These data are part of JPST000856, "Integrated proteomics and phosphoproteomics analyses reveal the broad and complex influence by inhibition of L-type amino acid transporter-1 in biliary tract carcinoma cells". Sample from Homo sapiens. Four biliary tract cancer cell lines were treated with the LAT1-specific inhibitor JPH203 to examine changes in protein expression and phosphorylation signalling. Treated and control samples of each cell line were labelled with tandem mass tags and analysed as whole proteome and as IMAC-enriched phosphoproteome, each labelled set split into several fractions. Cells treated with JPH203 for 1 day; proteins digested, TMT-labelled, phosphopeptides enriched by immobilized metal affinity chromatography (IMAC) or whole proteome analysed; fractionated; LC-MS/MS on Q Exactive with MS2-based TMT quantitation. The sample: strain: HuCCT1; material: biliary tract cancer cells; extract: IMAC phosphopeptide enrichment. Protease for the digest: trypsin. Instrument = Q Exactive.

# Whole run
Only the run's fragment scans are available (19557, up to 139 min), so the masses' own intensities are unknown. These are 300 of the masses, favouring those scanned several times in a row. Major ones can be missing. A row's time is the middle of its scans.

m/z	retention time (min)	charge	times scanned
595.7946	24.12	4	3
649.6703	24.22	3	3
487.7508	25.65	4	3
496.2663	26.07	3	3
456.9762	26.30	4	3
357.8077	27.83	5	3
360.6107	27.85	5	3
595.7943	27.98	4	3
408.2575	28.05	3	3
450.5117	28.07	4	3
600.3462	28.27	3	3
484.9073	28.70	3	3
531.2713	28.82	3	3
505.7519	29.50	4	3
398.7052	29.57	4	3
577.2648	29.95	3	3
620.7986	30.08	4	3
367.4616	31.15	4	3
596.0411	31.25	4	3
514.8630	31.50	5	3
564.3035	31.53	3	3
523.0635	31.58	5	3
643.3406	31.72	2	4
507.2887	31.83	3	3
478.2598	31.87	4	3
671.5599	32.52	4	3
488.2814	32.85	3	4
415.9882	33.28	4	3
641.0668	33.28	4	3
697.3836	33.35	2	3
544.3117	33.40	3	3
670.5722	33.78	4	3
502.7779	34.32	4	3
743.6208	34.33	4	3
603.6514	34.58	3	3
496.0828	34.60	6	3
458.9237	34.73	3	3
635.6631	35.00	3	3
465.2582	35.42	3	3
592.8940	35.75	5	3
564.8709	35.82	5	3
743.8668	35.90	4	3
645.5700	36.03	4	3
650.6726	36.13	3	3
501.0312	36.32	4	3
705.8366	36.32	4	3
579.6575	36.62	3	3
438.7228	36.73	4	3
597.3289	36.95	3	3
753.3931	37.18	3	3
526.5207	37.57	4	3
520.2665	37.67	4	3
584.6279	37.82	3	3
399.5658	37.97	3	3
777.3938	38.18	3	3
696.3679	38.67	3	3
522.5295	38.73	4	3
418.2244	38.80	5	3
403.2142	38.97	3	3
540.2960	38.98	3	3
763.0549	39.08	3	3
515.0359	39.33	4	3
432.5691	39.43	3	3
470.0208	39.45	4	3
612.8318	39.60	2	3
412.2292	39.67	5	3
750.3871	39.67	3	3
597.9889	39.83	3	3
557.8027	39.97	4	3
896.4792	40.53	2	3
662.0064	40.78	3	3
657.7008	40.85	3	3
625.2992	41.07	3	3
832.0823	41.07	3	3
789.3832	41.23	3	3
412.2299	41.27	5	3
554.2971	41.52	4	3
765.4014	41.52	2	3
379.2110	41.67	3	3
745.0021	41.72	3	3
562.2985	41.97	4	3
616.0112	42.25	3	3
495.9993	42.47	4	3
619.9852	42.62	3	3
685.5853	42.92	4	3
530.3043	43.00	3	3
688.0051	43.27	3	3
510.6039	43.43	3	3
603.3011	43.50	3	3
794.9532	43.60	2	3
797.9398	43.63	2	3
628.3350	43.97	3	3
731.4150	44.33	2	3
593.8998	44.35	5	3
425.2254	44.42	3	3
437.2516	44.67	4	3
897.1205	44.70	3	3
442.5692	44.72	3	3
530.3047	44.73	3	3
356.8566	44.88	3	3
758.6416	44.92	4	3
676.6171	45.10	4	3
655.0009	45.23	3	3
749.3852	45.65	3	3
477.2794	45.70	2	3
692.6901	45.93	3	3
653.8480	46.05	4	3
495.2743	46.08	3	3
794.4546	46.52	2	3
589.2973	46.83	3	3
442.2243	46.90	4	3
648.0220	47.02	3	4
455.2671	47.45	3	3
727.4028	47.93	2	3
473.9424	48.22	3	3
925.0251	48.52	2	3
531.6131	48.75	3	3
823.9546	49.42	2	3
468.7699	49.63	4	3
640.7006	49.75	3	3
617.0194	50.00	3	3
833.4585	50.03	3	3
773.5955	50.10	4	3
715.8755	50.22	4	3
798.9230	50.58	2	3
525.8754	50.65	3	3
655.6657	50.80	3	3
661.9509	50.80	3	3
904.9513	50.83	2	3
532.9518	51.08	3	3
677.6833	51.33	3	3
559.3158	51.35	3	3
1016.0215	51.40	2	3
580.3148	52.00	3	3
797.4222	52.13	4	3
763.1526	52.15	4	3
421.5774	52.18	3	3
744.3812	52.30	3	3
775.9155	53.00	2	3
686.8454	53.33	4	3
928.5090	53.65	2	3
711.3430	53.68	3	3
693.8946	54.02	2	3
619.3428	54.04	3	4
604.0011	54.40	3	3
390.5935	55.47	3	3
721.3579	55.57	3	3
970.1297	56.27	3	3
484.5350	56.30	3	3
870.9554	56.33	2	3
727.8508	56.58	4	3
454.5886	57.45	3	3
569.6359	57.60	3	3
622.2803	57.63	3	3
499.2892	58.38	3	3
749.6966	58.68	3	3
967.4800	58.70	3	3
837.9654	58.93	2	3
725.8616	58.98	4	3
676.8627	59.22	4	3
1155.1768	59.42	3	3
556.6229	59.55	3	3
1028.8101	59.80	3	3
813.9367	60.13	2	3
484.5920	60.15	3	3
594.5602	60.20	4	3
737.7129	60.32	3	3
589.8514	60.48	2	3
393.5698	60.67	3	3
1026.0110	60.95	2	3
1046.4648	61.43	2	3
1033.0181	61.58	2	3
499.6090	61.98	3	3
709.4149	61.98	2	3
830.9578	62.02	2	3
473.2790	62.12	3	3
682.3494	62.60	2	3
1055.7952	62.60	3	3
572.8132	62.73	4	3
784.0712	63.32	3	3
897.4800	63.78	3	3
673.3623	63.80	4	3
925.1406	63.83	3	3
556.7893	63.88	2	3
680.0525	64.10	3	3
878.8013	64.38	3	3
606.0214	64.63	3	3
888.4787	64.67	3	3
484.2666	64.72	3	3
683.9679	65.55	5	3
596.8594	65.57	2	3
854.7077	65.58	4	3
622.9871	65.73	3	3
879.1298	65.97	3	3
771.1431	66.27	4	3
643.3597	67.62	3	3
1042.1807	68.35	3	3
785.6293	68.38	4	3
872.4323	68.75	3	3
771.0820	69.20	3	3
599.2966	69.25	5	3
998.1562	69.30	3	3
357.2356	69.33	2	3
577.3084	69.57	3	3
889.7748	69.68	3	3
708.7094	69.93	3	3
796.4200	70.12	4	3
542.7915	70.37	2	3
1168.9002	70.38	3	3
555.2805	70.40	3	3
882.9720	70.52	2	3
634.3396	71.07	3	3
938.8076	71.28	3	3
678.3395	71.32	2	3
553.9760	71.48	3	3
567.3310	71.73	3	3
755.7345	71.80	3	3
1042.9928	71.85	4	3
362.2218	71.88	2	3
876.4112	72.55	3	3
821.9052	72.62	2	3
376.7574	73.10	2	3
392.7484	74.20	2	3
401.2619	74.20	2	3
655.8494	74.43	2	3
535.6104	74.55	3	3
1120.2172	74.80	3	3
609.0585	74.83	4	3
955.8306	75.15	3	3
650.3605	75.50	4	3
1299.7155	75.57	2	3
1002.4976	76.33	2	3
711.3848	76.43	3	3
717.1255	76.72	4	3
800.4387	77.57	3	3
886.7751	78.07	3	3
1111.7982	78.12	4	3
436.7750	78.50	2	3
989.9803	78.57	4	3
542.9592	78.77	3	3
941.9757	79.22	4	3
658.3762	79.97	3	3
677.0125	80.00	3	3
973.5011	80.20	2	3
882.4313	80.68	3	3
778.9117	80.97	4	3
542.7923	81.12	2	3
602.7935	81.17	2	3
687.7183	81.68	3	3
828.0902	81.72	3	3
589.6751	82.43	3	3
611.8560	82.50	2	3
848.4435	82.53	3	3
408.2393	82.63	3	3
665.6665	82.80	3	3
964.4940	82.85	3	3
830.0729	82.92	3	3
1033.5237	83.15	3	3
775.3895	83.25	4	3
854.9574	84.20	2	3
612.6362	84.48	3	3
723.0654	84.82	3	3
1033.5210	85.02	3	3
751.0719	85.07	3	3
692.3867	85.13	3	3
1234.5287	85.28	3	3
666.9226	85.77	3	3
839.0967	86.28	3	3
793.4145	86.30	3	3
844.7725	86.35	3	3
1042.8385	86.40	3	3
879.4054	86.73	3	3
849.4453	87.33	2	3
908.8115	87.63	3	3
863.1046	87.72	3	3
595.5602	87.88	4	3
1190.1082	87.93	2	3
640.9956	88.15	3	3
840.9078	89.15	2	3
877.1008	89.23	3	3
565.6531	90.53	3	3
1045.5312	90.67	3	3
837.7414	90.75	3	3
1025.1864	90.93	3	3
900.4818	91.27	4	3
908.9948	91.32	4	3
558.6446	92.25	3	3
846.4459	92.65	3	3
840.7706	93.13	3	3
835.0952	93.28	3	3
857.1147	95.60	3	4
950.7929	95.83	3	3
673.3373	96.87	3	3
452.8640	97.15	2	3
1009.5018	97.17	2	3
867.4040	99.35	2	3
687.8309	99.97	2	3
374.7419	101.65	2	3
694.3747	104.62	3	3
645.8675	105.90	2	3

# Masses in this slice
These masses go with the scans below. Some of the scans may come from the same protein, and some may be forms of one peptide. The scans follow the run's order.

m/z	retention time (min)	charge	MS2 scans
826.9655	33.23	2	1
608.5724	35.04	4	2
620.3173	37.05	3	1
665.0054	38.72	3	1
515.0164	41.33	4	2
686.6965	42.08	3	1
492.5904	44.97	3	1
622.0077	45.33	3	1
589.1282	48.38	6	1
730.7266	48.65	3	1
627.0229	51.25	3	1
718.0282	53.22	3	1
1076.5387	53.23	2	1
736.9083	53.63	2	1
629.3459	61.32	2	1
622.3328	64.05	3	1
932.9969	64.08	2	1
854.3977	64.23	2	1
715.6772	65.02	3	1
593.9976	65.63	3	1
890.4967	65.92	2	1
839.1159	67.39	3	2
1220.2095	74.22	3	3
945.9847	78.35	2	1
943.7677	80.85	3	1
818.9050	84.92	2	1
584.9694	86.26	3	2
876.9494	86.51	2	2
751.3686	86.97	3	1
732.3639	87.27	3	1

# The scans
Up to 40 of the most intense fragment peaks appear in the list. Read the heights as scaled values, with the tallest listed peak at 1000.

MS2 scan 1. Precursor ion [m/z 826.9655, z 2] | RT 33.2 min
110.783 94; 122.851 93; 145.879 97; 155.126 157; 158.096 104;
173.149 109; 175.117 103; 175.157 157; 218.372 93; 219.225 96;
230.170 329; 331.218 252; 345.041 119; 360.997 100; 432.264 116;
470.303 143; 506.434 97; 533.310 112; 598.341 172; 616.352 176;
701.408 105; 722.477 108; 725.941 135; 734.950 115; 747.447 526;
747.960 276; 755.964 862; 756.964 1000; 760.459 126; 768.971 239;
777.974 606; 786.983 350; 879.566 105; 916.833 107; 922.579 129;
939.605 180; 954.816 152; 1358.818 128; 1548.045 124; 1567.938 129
Ranking: {"(tmt)-TTTT(ph)PGRK(tmt)PR": 0.99}
Protein: High mobility group protein HMG-I/HMG-Y (HMGA1, P17096)
Explained peaks:
p-H3PO4++	777.974
intact tag	230.170
b1+	331.218
y6+	939.605
b4-H3PO4+	616.352
y6++	470.303
y6-NH3+	922.579
b2+	432.264
b3+	533.310
y1+	175.117

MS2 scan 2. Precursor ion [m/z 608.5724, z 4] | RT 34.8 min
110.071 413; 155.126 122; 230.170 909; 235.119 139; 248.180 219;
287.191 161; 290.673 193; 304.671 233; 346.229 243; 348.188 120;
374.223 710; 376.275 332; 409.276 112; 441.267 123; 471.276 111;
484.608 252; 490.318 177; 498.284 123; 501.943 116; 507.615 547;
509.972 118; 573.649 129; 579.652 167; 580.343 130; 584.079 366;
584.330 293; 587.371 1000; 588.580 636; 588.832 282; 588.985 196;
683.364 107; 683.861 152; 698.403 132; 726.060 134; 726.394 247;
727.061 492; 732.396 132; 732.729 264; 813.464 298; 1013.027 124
Ranking: {"(tmt)-GSPHSEGGK(tmt)RS(ph)PEPNK(tmt)": 0.95}
Protein: Nuclear receptor corepressor 2 (NCOR2, Q9Y618)
Explained peaks:
y3+	587.371
intact tag	230.170
b2+	374.223
H immonium	110.071
p-H3PO4++++	584.079
y1+	376.275
y5+	813.464
p-H3PO4++++ 13C	584.330
b10+++	484.608
a2+	346.229
b4++	304.671
y2+	490.318
b1+	287.191
PH internal	235.119
y4-H2O+	698.403
b5++	348.188
b3+	471.276

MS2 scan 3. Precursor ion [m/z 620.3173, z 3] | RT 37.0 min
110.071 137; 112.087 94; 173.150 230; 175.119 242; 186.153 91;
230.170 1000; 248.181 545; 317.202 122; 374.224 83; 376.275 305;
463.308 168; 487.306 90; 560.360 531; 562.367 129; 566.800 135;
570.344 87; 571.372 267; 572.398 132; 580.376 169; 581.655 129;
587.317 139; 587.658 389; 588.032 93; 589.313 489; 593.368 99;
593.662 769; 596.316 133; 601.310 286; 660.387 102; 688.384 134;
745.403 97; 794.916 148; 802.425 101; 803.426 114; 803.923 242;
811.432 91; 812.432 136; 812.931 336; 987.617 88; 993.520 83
Ranking: unassigned

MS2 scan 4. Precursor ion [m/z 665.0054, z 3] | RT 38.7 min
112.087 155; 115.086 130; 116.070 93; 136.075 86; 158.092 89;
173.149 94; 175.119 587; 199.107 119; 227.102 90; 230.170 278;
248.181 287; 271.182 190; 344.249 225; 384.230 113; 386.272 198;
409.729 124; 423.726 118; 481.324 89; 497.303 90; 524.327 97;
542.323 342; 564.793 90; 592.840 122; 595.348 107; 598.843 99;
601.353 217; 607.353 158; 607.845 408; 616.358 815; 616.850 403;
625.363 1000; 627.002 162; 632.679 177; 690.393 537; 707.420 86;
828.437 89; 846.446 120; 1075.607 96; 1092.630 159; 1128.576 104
Ranking: {"(tmt)-RQAC(cam)TAQT(ph)PEPLRR": 0.90}
Protein: Ras GTPase-activating-like protein IQGAP3 (IQGAP3, Q86VI3)
Explained peaks:
y1+	175.119
intact tag	230.170
b1+	386.272
y4++	271.182
R-NH3 immonium	112.087
b5+	846.446
b5++	423.726
y6++	384.230
b8-H3PO4+	1128.576
y4-NH3+	524.327
b2-NH3+	497.303
b8-H3PO4++	564.793
b5-H2O+	828.437
y1-NH3+	158.092

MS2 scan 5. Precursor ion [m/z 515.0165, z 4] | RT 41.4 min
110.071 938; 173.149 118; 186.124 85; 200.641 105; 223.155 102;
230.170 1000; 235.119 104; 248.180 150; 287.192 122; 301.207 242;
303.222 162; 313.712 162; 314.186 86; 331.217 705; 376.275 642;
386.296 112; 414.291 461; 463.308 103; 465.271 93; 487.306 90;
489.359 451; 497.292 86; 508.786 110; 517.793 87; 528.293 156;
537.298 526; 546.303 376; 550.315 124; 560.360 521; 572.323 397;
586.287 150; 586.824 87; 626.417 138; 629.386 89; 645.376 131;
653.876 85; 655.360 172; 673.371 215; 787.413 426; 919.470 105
Ranking: unknown

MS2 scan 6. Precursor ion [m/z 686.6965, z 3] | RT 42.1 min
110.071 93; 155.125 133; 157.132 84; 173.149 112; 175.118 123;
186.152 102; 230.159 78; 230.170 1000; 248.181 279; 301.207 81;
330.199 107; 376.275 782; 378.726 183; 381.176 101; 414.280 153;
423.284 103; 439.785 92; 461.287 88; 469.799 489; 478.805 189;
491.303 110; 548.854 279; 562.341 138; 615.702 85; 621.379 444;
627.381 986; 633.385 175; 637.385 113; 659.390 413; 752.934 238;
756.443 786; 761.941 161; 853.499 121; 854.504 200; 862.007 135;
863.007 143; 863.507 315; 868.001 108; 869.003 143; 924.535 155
Ranking: {"(tmt)-GK(tmt)S(ph)RS(ph)PAPPADK(tmt)": 0.99}
Protein: Nuclear receptor corepressor 2 (NCOR2, Q9Y618)
Explained peaks:
intact tag	230.170
y5+	756.443
y1+	376.275
y4+	659.390
y5++	378.726
y7+	924.535
y3+	562.341
y2+	491.303
y4++	330.199
PPAD internal	381.176

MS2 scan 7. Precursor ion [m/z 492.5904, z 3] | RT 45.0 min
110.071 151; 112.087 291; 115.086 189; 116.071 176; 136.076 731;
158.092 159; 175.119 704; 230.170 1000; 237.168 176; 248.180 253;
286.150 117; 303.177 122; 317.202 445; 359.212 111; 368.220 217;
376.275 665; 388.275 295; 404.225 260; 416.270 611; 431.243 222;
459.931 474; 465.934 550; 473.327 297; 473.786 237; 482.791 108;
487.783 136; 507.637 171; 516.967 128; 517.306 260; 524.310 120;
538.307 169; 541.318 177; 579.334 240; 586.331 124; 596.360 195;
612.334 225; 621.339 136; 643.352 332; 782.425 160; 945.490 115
Ranking: {"(tmt)-SVYRGS(ph)LTQR": 0.99}
Protein: Melanophilin (MLPH, Q9BV36)
Explained peaks:
intact tag	230.170
Y immonium	136.076
y1+	175.119
b2+	416.270
p-H3PO4+++	459.931
b1+	317.202
y6-H3PO4+	643.352
a2+	388.275
R-NH3 immonium	112.087
y4+	517.306
y3+	404.225
b3+	579.334
b6-H3PO4++	431.243
b4++	368.220
b8-H3PO4++	538.307
y1-NH3+	158.092
b7-H3PO4++	487.783
y5-H3PO4+	586.331
y2+	303.177
y2-NH3+	286.150
b4-H2O++	359.212

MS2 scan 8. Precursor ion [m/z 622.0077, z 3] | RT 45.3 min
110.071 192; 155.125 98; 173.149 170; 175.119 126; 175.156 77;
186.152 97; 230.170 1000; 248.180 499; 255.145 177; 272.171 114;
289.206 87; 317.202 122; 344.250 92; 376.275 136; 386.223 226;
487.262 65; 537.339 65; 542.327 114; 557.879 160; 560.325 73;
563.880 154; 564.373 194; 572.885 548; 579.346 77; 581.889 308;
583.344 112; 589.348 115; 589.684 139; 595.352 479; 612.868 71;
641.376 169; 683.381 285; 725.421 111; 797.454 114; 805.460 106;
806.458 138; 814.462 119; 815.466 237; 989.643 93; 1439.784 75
Ranking: {"(tmt)-SS(ph)VGPSK(tmt)PVSQPR": 0.85, "(tmt)-SSVGPS(ph)K(tmt)PVSQPR": 0.15}
Too few site-determining ions to place the modification firmly.
Protein: Spindlin-1 (SPIN1, Q9Y657)
Explained peaks (best match):
intact tag	230.170
y6+	683.381
b2-H3PO4+	386.223
y2-NH3+	255.145
y10++	641.376
p-H3PO4+++ 13C	589.684
y1+	175.119
b1+	317.202
p-H3PO4+++	589.348
b7-H3PO4++	542.327
y2+	272.171
y12-H3PO4++	725.421
a1+	289.206
y9++	612.868
y4+	487.262

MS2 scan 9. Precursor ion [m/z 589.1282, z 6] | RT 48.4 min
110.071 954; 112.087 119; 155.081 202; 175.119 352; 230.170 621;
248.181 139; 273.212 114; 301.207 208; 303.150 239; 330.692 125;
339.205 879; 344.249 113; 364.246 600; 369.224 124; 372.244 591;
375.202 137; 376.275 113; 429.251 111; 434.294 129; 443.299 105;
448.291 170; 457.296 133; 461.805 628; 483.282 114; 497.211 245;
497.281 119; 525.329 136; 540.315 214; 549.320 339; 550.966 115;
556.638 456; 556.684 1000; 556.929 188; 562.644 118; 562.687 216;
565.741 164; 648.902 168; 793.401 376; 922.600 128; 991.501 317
Ranking: {"(tmt)-AK(tmt)S(ph)PAPGLASGDRPPSVSSVHSEGDC(cam)NRR": 0.90}
Protein: Nuclear receptor corepressor 2 (NCOR2, Q9Y618)
Explained peaks:
H immonium	110.071
APGL internal	339.205
intact tag	230.170
b3-H3PO4++	364.246
y1+	175.119
y8++	497.211
y4++	303.150
b1+	301.207
b5-H3PO4++	448.291
y9++	565.741
b7-H3PO4++	525.329
R-NH3 immonium	112.087
b5++	497.281
a1+	273.212

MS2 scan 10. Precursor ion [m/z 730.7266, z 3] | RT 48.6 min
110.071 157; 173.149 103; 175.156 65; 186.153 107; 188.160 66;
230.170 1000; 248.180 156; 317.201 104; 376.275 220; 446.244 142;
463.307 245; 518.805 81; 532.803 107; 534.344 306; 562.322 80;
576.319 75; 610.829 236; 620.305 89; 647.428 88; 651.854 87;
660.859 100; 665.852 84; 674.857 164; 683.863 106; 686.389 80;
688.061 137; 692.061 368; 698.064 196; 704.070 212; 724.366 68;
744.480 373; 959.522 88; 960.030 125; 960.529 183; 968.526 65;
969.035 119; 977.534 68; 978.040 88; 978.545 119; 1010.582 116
Ranking: {"(tmt)-SESSSK(tmt)SS(ph)QPLASK(tmt)": 0.90, "(tmt)-SESSSK(tmt)S(ph)SQPLASK(tmt)": 0.05}
Too few site-determining ions to place the modification firmly.
Protein: High mobility group protein HMG-I/HMG-Y (HMGA1, P17096)
Explained peaks (best match):
intact tag	230.170
y5+	744.480
y3+	534.344
y2+	463.307
b8-H3PO4++	610.829
y1+	376.275
p-H3PO4+++	698.064
b9-H3PO4++	674.857
b2+	446.244
b6++	532.803
b1+	317.201
b4+	620.305
y4+	647.428
b7++	576.319

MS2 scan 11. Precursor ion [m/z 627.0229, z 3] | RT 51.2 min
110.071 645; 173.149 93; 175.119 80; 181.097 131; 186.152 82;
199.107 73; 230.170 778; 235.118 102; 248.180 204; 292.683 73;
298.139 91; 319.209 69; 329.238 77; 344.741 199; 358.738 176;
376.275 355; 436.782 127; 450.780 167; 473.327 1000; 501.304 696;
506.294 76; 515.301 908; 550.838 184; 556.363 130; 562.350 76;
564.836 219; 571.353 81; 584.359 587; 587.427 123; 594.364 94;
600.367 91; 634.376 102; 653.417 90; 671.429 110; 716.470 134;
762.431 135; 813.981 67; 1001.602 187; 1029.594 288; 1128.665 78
Ranking: {"(tmt)-K(tmt)EPSEVPT(ph)PK(tmt)": 0.99}
Protein: High mobility group protein HMG-I/HMG-Y (HMGA1, P17096)
Explained peaks:
y2+	473.327
b5++	515.301
intact tag	230.170
y1+	376.275
b5+	1029.594
b6++	564.836
a5+	1001.602
b2++	358.738
b4++	450.780
b2+	716.470
y3-H3PO4+	556.363
b1+	587.427
p-H3PO4+++	594.364
y4-H3PO4+	653.417
b6+	1128.665
b5-H2O++	506.294

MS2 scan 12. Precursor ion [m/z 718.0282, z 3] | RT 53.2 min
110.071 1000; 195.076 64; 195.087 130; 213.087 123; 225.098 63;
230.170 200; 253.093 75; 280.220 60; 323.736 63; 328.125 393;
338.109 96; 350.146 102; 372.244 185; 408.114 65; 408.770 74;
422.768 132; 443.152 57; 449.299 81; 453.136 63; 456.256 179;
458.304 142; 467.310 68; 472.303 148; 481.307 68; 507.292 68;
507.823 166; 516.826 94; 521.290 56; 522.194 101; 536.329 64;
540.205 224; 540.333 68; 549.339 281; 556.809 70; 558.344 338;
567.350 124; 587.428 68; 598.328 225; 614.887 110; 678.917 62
Ranking: {"(tmt)-K(tmt)SS(ph)TVATLQGTPDHGD": 0.60, "(tmt)-K(tmt)S(ph)STVATLQGTPDHGD": 0.20, "(tmt)-K(tmt)SST(ph)VATLQGTPDHGD": 0.05}
Too few site-determining ions to place the modification firmly.
Protein: Mitotic interactor and substrate of PLK1 (MISP, Q8IVT2)
Explained peaks (best match):
H immonium	110.071
y3+	328.125
b7-H3PO4++	558.344
b7-H2O++	598.328
y5+	540.205
intact tag	230.170
b3-H3PO4++	372.244
b6-H3PO4++	507.823
b5-H3PO4++	472.303
b4-H3PO4++	422.768
HG internal	195.087
PD internal	213.087
b8-H3PO4++	614.887
PDH internal	350.146
y5-H2O+	522.194
DH internal	253.093
b6++	556.809
b1+	587.428
DH-CO internal	225.098
b9-H3PO4++	678.917
y4+	443.152
b5++	521.290

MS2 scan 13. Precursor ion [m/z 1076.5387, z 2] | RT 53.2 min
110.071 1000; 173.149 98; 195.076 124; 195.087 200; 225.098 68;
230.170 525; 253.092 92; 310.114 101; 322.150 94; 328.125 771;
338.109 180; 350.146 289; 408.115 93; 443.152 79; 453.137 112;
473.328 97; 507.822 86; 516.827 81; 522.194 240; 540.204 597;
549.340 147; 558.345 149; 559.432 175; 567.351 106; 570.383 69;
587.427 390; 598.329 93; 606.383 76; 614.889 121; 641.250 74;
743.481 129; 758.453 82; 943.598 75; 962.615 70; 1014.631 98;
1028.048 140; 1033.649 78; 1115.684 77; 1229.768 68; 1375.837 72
Ranking: {"(tmt)-K(tmt)SS(ph)TVATLQGTPDHGD": 0.65, "(tmt)-K(tmt)S(ph)STVATLQGTPDHGD": 0.15, "(tmt)-K(tmt)SST(ph)VATLQGTPDHGD": 0.10}
Too few site-determining ions to place the modification firmly.
Protein: Mitotic interactor and substrate of PLK1 (MISP, Q8IVT2)
Explained peaks (best match):
H immonium	110.071
y3+	328.125
y5+	540.204
intact tag	230.170
b1+	587.427
PDH internal	350.146
y5-H2O+	522.194
HG internal	195.087
a1+	559.432
b3-H3PO4+	743.481
b8-H3PO4++	614.889
y3-H2O+	310.114
b6-H3PO4+	1014.631
DH internal	253.092
y4+	443.152
b7-H3PO4+	1115.684
b5-H3PO4+	943.598
y6+	641.250
DH-CO internal	225.098

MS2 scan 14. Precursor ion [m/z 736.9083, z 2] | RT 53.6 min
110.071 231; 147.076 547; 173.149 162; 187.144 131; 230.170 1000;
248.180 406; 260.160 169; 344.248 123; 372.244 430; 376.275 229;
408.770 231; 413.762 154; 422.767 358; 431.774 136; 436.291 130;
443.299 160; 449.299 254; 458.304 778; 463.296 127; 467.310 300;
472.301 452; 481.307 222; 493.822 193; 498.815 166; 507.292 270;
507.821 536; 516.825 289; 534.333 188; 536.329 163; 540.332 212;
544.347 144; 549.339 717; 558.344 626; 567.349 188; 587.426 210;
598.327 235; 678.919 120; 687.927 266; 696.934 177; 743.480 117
Ranking: {"(tmt)-K(tmt)SS(ph)TVATLQ": 0.65, "(tmt)-K(tmt)S(ph)STVATLQ": 0.20, "(tmt)-K(tmt)SSTVAT(ph)LQ": 0.10}
Too few site-determining ions to place the modification firmly.
Protein: Mitotic interactor and substrate of PLK1 (MISP, Q8IVT2)
Explained peaks (best match):
intact tag	230.170
b7-H3PO4++	558.344
y1+	147.076
b6-H3PO4++	507.821
b5-H3PO4++	472.301
b4-H3PO4++	422.767
p-H3PO4++	687.927
b7-H2O++	598.327
b1+	587.426
y2+	260.160
b3-H3PO4+	743.480

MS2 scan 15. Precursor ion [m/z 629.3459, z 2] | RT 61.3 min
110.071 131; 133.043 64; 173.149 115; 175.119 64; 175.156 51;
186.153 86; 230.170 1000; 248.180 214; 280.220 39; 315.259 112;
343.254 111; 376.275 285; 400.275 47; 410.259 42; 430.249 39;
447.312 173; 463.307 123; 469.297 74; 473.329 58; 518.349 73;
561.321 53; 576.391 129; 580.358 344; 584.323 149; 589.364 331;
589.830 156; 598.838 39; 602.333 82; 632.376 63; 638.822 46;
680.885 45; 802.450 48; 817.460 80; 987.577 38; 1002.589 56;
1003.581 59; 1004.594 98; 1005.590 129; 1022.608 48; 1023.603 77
Ranking: {"(tmt)-LGS(ph)DISK(tmt)": 0.99}
Protein: Helicase MOV-10 (MOV10, Q9HCE1)
Explained peaks:
intact tag	230.170
p-H3PO4++	580.358
y1+	376.275
b4-H3PO4+	584.323
y3+	576.391
y2+	463.307
a1+	315.259
b1+	343.254
y6-H3PO4+	817.460
b3-H3PO4+	469.297
b2+	400.275

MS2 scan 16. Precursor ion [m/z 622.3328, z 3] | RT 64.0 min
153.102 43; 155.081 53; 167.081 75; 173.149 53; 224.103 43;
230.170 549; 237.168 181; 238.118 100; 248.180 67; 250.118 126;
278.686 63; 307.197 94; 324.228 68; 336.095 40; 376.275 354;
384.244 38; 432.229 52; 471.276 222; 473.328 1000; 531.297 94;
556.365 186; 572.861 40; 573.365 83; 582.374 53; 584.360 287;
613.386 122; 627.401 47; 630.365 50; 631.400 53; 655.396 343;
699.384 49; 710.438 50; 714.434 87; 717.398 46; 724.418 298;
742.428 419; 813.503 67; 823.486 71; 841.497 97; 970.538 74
Ranking: {"(tmt)-PGSLASVESPGT(ph)PK(tmt)": 0.85, "(tmt)-PGSLASVES(ph)PGTPK(tmt)": 0.10}
Too few site-determining ions to place the modification firmly.
Protein: Mitotic interactor and substrate of PLK1 (MISP, Q8IVT2)
Explained peaks (best match):
y2+	473.328
intact tag	230.170
b6+	742.428
y1+	376.275
b5+	655.396
b6-H2O+	724.418
b4+	584.360
b3+	471.276
y3-H3PO4+	556.365
y2++	237.168
y4-H3PO4+	613.386
b7+	841.497
y4-H3PO4++	307.197
a6+	714.434
b8+	970.538
b7-H2O+	823.486
a7+	813.503
y3-H3PO4++	278.686
PG internal	155.081
y5-H3PO4+	710.438
a5+	627.401
PGT(ph) internal	336.095
b2+	384.244

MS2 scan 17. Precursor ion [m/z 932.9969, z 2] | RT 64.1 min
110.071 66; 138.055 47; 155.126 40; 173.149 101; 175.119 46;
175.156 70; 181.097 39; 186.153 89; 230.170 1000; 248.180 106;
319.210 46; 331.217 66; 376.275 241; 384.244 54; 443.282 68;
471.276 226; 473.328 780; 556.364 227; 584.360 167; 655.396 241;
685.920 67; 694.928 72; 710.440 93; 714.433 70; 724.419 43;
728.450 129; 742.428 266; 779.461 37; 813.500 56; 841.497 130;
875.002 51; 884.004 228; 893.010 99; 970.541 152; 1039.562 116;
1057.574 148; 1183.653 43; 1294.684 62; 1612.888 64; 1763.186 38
Same neutral mass as scan 16, at another charge and at about the same time. Shared peaks include scan 16's b3+, b4+, b5+, b6+, b7+, b8+, y1+ and y2+.
Ranking: {"(tmt)-PGSLASVESPGT(ph)PK(tmt)": 0.80, "(tmt)-PGSLASVES(ph)PGTPK(tmt)": 0.20}
Too few site-determining ions to place the modification firmly.
Protein: Mitotic interactor and substrate of PLK1 (MISP, Q8IVT2)
Explained peaks (best match):
intact tag	230.170
y2+	473.328
b6+	742.428
y1+	376.275
b5+	655.396
p-H3PO4++	884.004
y3-H3PO4+	556.364
b3+	471.276
b4+	584.360
b8+	970.541
b9+	1057.574
b7+	841.497
b9-H2O+	1039.562
y5-H3PO4+	710.440
a6+	714.433
a3+	443.282
b12-H3PO4+	1294.684
a7+	813.500
b2+	384.244
b6-H2O+	724.419
y10-H3PO4+	1183.653

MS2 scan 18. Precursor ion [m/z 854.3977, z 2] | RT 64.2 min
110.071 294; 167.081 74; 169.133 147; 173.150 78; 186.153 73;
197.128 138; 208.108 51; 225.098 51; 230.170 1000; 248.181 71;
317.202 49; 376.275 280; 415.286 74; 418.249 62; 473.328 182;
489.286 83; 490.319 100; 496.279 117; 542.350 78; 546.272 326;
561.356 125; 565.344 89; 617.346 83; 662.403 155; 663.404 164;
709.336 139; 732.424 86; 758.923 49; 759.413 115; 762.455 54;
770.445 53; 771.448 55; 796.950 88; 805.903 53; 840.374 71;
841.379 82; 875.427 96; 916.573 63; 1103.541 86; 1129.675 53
Ranking: {"(tmt)-GSGDYMPMS(ph)PK(tmt)": 0.98}
Protein: Insulin receptor substrate 1 (IRS1, P35568)
Explained peaks:
intact tag	230.170
b4+	546.272
y1+	376.275
y2+	473.328
b5+	709.336
y3-H3PO4+	542.350
b6+	840.374
y5-H3PO4+	770.445

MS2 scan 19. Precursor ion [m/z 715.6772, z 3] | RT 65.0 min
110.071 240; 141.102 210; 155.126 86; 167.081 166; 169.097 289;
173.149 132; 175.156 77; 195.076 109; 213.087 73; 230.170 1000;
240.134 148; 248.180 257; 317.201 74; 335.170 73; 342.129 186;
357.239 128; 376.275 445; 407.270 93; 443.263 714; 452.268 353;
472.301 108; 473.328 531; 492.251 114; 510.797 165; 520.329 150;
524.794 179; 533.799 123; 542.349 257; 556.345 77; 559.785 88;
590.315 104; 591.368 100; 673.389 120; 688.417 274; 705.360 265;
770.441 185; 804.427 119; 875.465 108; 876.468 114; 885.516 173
Ranking: {"(tmt)-K(tmt)GS(ph)GDYMPMS(ph)PK(tmt)": 0.99}
Protein: Insulin receptor substrate 1 (IRS1, P35568)
Explained peaks:
intact tag	230.170
b5-H3PO4++	443.263
y2+	473.328
y1+	376.275
y3-H3PO4+	542.349
y5-H3PO4+	770.441
b6-H3PO4++	524.794
b5-H3PO4+	885.516
b3-H3PO4++	357.239
y4-H3PO4+	673.389
b5++	492.251
b7-H3PO4++	590.315

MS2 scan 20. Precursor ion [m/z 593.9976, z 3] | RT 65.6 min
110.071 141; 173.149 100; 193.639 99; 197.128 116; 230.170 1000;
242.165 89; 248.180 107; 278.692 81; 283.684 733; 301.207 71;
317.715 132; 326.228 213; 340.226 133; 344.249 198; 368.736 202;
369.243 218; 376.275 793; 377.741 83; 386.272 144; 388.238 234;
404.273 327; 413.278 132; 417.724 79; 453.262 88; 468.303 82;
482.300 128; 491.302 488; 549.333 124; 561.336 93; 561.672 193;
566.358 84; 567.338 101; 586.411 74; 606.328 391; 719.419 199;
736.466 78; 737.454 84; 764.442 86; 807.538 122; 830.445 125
Ranking: {"(tmt)-RPT(ph)LGVQLDDK(tmt)": 0.99}
Protein: THO complex subunit 5 (THOC5, Q13769)
Explained peaks:
intact tag	230.170
y1+	376.275
b3-H3PO4++	283.684
y2+	491.302
y3+	606.328
b5-H3PO4++	368.736
y4+	719.419
b1+	386.272
b4-H3PO4++	340.226
b7-H3PO4++	482.300
y5-NH3+	830.445
b1++	193.639
p-H3PO4+++	561.336
b2++	242.165
b3-H3PO4+	566.358
b5++	417.724
b5-H3PO4+	736.466

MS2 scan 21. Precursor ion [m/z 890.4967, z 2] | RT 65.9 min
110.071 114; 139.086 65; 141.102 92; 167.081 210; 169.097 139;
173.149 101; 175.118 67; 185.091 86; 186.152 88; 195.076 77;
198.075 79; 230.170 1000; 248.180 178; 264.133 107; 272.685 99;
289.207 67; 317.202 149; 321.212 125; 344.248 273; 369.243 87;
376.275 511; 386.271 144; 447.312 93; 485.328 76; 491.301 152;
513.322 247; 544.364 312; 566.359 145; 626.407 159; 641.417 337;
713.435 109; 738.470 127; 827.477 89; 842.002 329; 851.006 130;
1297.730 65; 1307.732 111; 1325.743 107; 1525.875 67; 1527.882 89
The same neutral mass as scan 20, in a different charge state and at about the same time. Shared peaks include that scan's b1+, y1+ and y2+.
Ranking: {"(tmt)-RPT(ph)LGVQLDDK(tmt)": 0.90}
Protein: THO complex subunit 5 (THOC5, Q13769)
Explained peaks:
intact tag	230.170
y1+	376.275
y2+	491.301
b3-H3PO4+	566.359
b1+	386.271

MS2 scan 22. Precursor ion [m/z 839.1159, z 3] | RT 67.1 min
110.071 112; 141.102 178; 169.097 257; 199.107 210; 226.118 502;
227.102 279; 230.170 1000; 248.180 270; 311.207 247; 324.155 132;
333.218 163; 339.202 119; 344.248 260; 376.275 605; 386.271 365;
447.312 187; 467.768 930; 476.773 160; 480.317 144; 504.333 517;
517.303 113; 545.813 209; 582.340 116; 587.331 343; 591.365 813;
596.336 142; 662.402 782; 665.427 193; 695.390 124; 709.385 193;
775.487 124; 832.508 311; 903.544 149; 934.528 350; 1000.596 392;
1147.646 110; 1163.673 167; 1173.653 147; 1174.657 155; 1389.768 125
Ranking: unidentified

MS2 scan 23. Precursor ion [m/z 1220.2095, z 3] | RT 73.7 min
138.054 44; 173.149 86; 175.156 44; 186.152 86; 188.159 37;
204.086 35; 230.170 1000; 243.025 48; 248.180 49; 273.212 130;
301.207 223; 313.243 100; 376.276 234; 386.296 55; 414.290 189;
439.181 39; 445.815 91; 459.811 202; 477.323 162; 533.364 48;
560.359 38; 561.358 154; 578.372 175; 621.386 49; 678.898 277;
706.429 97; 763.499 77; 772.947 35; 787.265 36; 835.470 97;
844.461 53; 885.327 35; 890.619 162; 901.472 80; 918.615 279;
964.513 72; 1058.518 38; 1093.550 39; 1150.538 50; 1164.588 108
Ranking: {"(tmt)-ALFK(tmt)PPEDSQDDES(ph)DS(ph)DAEEEQTTK(tmt)": 0.85, "(tmt)-ALFK(tmt)PPEDS(ph)QDDES(ph)DSDAEEEQTTK(tmt)": 0.05, "(tmt)-ALFK(tmt)PPEDS(ph)QDDESDS(ph)DAEEEQTTK(tmt)": 0.05}
Too few site-determining ions to place the modification firmly.
Protein: THO complex subunit 5 (THOC5, Q13769)
Explained peaks (best match):
intact tag	230.170
b4+	918.615
b8++	678.898
y1+	376.276
b1+	301.207
b4++	459.811
b2+	414.290
y3+	578.372
y2+	477.323
a4+	890.619
b3+	561.358
a1+	273.212
y8+	1164.588
y5+	835.470
y4+	706.429
b12++	901.472
y6+	964.513
a2+	386.296
b7++	621.386
a3+	533.364
PPED internal	439.181
y7+	1093.550
y3-H2O+	560.359

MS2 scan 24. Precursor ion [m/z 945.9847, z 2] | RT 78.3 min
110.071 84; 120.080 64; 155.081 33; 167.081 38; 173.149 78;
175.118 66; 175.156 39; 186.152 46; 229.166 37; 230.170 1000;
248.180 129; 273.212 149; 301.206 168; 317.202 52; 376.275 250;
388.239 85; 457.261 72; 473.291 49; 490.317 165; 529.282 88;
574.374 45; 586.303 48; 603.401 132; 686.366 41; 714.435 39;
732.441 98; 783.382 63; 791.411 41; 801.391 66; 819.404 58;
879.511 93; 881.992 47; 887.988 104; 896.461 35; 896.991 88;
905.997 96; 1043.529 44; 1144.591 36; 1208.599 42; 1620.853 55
Ranking: {"(tmt)-ASS(ph)ESQIFELNK(tmt)": 0.80, "(tmt)-ASSES(ph)QIFELNK(tmt)": 0.15}
Too few site-determining ions to place the modification firmly.
Protein: Melanophilin (MLPH, Q9BV36)
Explained peaks (best match):
intact tag	230.170
y1+	376.275
b1+	301.206
y2+	490.317
a1+	273.212
y3+	603.401
y4+	732.441
y5+	879.511
p-H3PO4++	896.991
b2+	388.239
b3-H3PO4+	457.261
b6-H3PO4+	801.391
F immonium	120.080
y2-NH3+	473.291
b4-H3PO4+	586.303
y4-H2O+	714.435

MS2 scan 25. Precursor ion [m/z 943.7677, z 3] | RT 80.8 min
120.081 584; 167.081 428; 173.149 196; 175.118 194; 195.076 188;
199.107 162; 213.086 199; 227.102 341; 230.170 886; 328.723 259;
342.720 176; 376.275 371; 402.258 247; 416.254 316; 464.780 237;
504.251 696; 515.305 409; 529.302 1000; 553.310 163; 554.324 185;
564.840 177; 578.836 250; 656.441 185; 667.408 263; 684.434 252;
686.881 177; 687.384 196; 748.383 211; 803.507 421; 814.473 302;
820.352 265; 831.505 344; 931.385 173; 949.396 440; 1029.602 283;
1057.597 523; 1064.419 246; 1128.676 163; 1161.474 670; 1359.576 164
Ranking: {"(tmt)-RNALFPEVFS(ph)PTPDENSDQNSR": 0.90}
Protein: Mitotic interactor and substrate of PLK1 (MISP, Q8IVT2)
Explained peaks:
b7++	529.302
intact tag	230.170
y4+	504.251
y10+	1161.474
F immonium	120.081
b7+	1057.597
y8+	949.396
a5+	803.507
b5+	831.505
PE internal	227.102
b5++	416.254
b5-NH3+	814.473
a7+	1029.602
y7+	820.352
b4-NH3+	667.408
b4+	684.434
b8++	578.836
y9+	1064.419
b6++	464.780
PD internal	213.086
b10-H3PO4++ 13C	687.384
y1+	175.118
b3-NH3+	554.324
a4+	656.441
b10-H3PO4++	686.881
b4++	342.720
y8-H2O+	931.385
y12+	1359.576
PT internal	199.107

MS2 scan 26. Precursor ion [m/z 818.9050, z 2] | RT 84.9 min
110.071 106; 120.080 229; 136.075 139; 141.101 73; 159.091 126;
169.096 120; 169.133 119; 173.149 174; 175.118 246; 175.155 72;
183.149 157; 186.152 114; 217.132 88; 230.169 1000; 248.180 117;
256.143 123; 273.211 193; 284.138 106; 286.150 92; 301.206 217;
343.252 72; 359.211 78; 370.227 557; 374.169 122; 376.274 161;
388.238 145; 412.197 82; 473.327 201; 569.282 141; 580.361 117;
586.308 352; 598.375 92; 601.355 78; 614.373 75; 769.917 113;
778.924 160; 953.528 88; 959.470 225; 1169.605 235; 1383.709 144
Ranking: {"(tmt)-AS(ph)PLPFEPWQR": 0.75}
Protein: Protein FAM117A (FAM117A, Q9C073), if the peptide is right
Explained peaks:
intact tag	230.169
b2-H3PO4+	370.227
y4+	586.308
y1+	175.118
y9+	1169.605
F immonium	120.080
y7+	959.470
b1+	301.206
a1+	273.211
y4-NH3+	569.282
W immonium	159.091
PW-CO internal	256.143
PFE internal	374.169
b4-H3PO4+	580.361
p-H3PO4++	769.917
PW internal	284.138
y2-NH3+	286.150
b7-H3PO4+	953.528
PWQ internal	412.197

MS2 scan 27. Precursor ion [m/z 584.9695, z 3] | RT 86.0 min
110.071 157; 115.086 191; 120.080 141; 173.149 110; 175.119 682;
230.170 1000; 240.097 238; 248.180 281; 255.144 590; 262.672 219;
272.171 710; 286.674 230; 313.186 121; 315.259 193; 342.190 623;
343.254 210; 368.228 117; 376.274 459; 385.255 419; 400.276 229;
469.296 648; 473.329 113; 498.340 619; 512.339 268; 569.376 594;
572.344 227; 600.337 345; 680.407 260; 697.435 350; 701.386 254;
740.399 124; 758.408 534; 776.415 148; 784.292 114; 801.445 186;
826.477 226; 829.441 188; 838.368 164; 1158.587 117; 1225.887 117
Ranking: {"(tmt)-IGS(ph)MTGAEQALLPR": 0.95}
Protein: Anion exchange protein 2 (SLC4A2, P04920)
Explained peaks:
intact tag	230.170
y2+	272.171
y1+	175.119
b3-H3PO4+	469.296
y4+	498.340
y5+	569.376
y2-NH3+	255.144
b6-H3PO4+	758.408
y3+	385.255
y6+	697.435
b4-H3PO4+	600.337
y6-NH3+	680.407
b5-H3PO4+	701.386
b2+	400.276
y7+	826.477
b1+	343.254
a1+	315.259
b7-H3PO4+	829.441
b6-H2O+	838.368
QAL internal	313.186
y3-NH3+	368.228

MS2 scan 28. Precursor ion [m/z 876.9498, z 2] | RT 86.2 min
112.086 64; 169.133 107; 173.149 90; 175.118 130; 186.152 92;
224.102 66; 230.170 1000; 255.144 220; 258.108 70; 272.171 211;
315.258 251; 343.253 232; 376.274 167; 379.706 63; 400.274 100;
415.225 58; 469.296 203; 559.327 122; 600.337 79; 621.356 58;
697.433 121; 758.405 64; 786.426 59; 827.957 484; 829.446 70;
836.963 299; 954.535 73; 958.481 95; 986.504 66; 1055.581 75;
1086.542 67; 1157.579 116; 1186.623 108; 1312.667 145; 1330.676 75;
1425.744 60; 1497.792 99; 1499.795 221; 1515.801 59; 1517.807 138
Same neutral mass as scan 27, at another charge and at about the same time. The peaks in common include that scan's b1+, b2+, y1+, y2+ and y6+.
Ranking: {"(tmt)-IGS(ph)MTGAEQALLPR": 0.99}
Protein: Anion exchange protein 2 (SLC4A2, P04920)
Explained peaks:
intact tag	230.170
p-H3PO4++	827.957
a1+	315.258
b1+	343.253
y2-NH3+	255.144
y2+	272.171
b3-H3PO4+	469.296
y13-H3PO4+	1312.667
y1+	175.118
y6+	697.433
b10-H3PO4+	1157.579
y11+	1186.623
b2+	400.274
b8-H3PO4+	958.481
b4-H3PO4+	600.337
y10+	1055.581
y9+	954.535
b7-H3PO4+	829.446
EQ internal	258.108
b9-H3PO4+	1086.542
b6-H3PO4+	758.405
R-NH3 immonium	112.086

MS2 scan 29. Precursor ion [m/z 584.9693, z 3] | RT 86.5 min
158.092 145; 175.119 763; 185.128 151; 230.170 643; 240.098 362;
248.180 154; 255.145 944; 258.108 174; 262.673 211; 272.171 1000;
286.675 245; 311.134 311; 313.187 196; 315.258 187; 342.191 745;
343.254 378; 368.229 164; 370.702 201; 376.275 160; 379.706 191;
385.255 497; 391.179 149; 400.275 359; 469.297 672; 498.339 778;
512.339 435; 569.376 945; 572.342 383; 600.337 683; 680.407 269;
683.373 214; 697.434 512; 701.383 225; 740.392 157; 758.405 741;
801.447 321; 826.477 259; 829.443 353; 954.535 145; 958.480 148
Same precursor as scan 27. The peaks in common include scan 27's b2+, y1+, y2+, y3+, y4+, y5+, y6+ and y7+.
Ranking: {"(tmt)-IGS(ph)MTGAEQALLPR": 0.90, "(tmt)-IGSMT(ph)GAEQALLPR": 0.05}
Too few site-determining ions to place the modification firmly.
Protein: Anion exchange protein 2 (SLC4A2, P04920)
Explained peaks (best match):
y2+	272.171
y5+	569.376
y2-NH3+	255.145
y4+	498.339
y1+	175.119
b6-H3PO4+	758.405
b4-H3PO4+	600.337
b3-H3PO4+	469.297
intact tag	230.170
y6+	697.434
y3+	385.255
b1+	343.254
EQ-H2O internal	240.098
b2+	400.275
b7-H3PO4+	829.443
y6-NH3+	680.407
y7+	826.477
b5-H3PO4+	701.383
QAL internal	313.187
a1+	315.258
EQ internal	258.108
y3-NH3+	368.229
AL internal	185.128
b8-H3PO4+	958.480
y9+	954.535
y1-NH3+	158.092

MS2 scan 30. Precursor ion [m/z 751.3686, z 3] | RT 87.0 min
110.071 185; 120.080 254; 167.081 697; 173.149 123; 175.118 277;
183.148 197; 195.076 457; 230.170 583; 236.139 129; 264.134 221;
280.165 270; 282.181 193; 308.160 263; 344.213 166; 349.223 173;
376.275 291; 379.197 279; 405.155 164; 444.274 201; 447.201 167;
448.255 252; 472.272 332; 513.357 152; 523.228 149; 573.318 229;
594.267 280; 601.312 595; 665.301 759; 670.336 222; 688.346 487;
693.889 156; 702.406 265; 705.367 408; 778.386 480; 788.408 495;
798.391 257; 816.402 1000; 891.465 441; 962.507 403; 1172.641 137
Ranking: {"(tmt)-GGQESQPS(ph)PLALLAATC(cam)SR": 0.99}
Protein: Transcription factor Sp1 (SP1, P08047)
Explained peaks:
b6+	816.402
y6+	665.301
b4+	601.312
intact tag	230.170
a6+	788.408
b5+	688.346
y7+	778.386
y8+	891.465
y9+	962.507
b3+	472.272
y5+	594.267
y1+	175.118
b6-H2O+	798.391
a4+	573.318
a3+	444.274
PLA internal	282.181
b2+	344.213
y3-NH3+	405.155
y4+	523.228
y11+	1172.641

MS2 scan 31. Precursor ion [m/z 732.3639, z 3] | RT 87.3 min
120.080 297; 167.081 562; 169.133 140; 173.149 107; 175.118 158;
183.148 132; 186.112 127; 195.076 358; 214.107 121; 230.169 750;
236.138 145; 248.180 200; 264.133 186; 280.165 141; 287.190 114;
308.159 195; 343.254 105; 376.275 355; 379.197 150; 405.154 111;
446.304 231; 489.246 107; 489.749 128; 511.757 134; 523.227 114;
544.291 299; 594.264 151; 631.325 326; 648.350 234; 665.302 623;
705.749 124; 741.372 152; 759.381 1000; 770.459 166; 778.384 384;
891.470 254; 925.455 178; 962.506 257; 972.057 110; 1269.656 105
Compared with scan 30, the neutral mass is about 57.01 Da lighter. Recurring here: that scan's y1+, y4+, y5+, y6+, y7+, y8+ and y9+. Shifted by that mass: scan 30's b4+ to 544.291 (b3+ here), b5+ to 631.325 (b4+ here), b6+ to 759.381 (b5+ here).
Ranking: {"(tmt)-GQESQPS(ph)PLALLAATC(cam)SR": 0.99}
Protein: Transcription factor Sp1 (SP1, P08047)
Explained peaks:
b5+	759.381
intact tag	230.169
y6+	665.302
y7+	778.384
b4+	631.325
b3+	544.291
y9+	962.506
y8+	891.470
b7-H3PO4+	925.455
y1+	175.118
b5-H2O+	741.372
y5+	594.264
b1+	287.190
y4+	523.227
y3-NH3+	405.154

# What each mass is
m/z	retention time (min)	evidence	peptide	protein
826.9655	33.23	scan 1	(tmt)-TTTT(ph)PGRK(tmt)PR	HMGA1
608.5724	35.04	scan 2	(tmt)-GSPHSEGGK(tmt)RS(ph)PEPNK(tmt)	NCOR2
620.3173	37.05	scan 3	unassigned	-
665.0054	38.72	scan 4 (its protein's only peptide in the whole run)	(tmt)-RQAC(cam)TAQT(ph)PEPLRR	IQGAP3 (rests on one peptide)
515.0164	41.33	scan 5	unassigned	-
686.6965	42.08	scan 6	(tmt)-GK(tmt)S(ph)RS(ph)PAPPADK(tmt)	NCOR2
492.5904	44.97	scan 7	(tmt)-SVYRGS(ph)LTQR	MLPH
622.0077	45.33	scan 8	(tmt)-SS(ph)VGPSK(tmt)PVSQPR (site uncertain)	SPIN1
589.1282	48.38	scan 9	(tmt)-AK(tmt)S(ph)PAPGLASGDRPPSVSSVHSEGDC(cam)NRR	NCOR2
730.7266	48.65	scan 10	(tmt)-SESSSK(tmt)SS(ph)QPLASK(tmt) (site uncertain)	HMGA1
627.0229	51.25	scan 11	(tmt)-K(tmt)EPSEVPT(ph)PK(tmt)	HMGA1
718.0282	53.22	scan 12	(tmt)-K(tmt)SS(ph)TVATLQGTPDHGD (site uncertain)	MISP
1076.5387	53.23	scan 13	(tmt)-K(tmt)SS(ph)TVATLQGTPDHGD (site uncertain)	MISP
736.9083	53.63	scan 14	(tmt)-K(tmt)SS(ph)TVATLQ (site uncertain)	MISP
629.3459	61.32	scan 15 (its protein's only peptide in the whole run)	(tmt)-LGS(ph)DISK(tmt)	MOV10 (rests on one peptide)
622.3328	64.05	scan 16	(tmt)-PGSLASVESPGT(ph)PK(tmt) (site uncertain)	MISP
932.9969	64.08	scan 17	(tmt)-PGSLASVESPGT(ph)PK(tmt) (site uncertain)	MISP
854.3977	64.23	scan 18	(tmt)-GSGDYMPMS(ph)PK(tmt)	IRS1
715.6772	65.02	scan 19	(tmt)-K(tmt)GS(ph)GDYMPMS(ph)PK(tmt)	IRS1
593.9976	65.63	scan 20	(tmt)-RPT(ph)LGVQLDDK(tmt)	THOC5
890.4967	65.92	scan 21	(tmt)-RPT(ph)LGVQLDDK(tmt)	THOC5
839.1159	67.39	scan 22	unassigned	-
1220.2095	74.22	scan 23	(tmt)-ALFK(tmt)PPEDSQDDES(ph)DS(ph)DAEEEQTTK(tmt) (site uncertain)	THOC5
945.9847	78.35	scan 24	(tmt)-ASS(ph)ESQIFELNK(tmt) (site uncertain)	MLPH
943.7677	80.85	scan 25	(tmt)-RNALFPEVFS(ph)PTPDENSDQNSR	MISP
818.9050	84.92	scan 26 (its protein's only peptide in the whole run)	(tmt)-AS(ph)PLPFEPWQR (uncertain)	FAM117A, if the peptide is right (rests on one peptide)
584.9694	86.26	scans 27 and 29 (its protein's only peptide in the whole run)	(tmt)-IGS(ph)MTGAEQALLPR	SLC4A2 (rests on one peptide)
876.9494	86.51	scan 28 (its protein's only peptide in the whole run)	(tmt)-IGS(ph)MTGAEQALLPR	SLC4A2 (rests on one peptide)
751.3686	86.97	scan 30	(tmt)-GGQESQPS(ph)PLALLAATC(cam)SR	SP1
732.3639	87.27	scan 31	(tmt)-GQESQPS(ph)PLALLAATC(cam)SR	SP1

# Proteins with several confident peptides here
- Scans 1, 10 and 11: 3 peptides of High mobility group protein HMG-I/HMG-Y (HMGA1, P17096). These scans cover residues 2-15, 46-55 and 75-84 of its 107 residues.
- Scans 2, 6 and 9: 3 peptides of Nuclear receptor corepressor 2 (NCOR2, Q9Y618). These scans cover residues 1021-1032, 2193-2208 and 2411-2439 of its 2514 residues.
- Scans 7 and 24: 2 peptides of Melanophilin (MLPH, Q9BV36). These scans cover residues 335-346 and 569-578 of its 600 residues.
- Scans 12, 13, 14, 16, 17 and 25: 4 peptides of Mitotic interactor and substrate of PLK1 (MISP, Q8IVT2). These scans cover residues 154-169, 276-289 and 566-587 of its 679 residues.
- Scans 18 and 19: 2 peptides of Insulin receptor substrate 1 (IRS1, P35568). These scans cover residues 627-638 of its 1242 residues.
- Scans 20, 21 and 23: 2 peptides of THO complex subunit 5 (THOC5, Q13769). These scans cover residues 299-323 and 326-336 of its 683 residues.
- Scans 30 and 31: 2 peptides of Transcription factor Sp1 (SP1, P08047). These scans cover residues 52-70 of its 785 residues.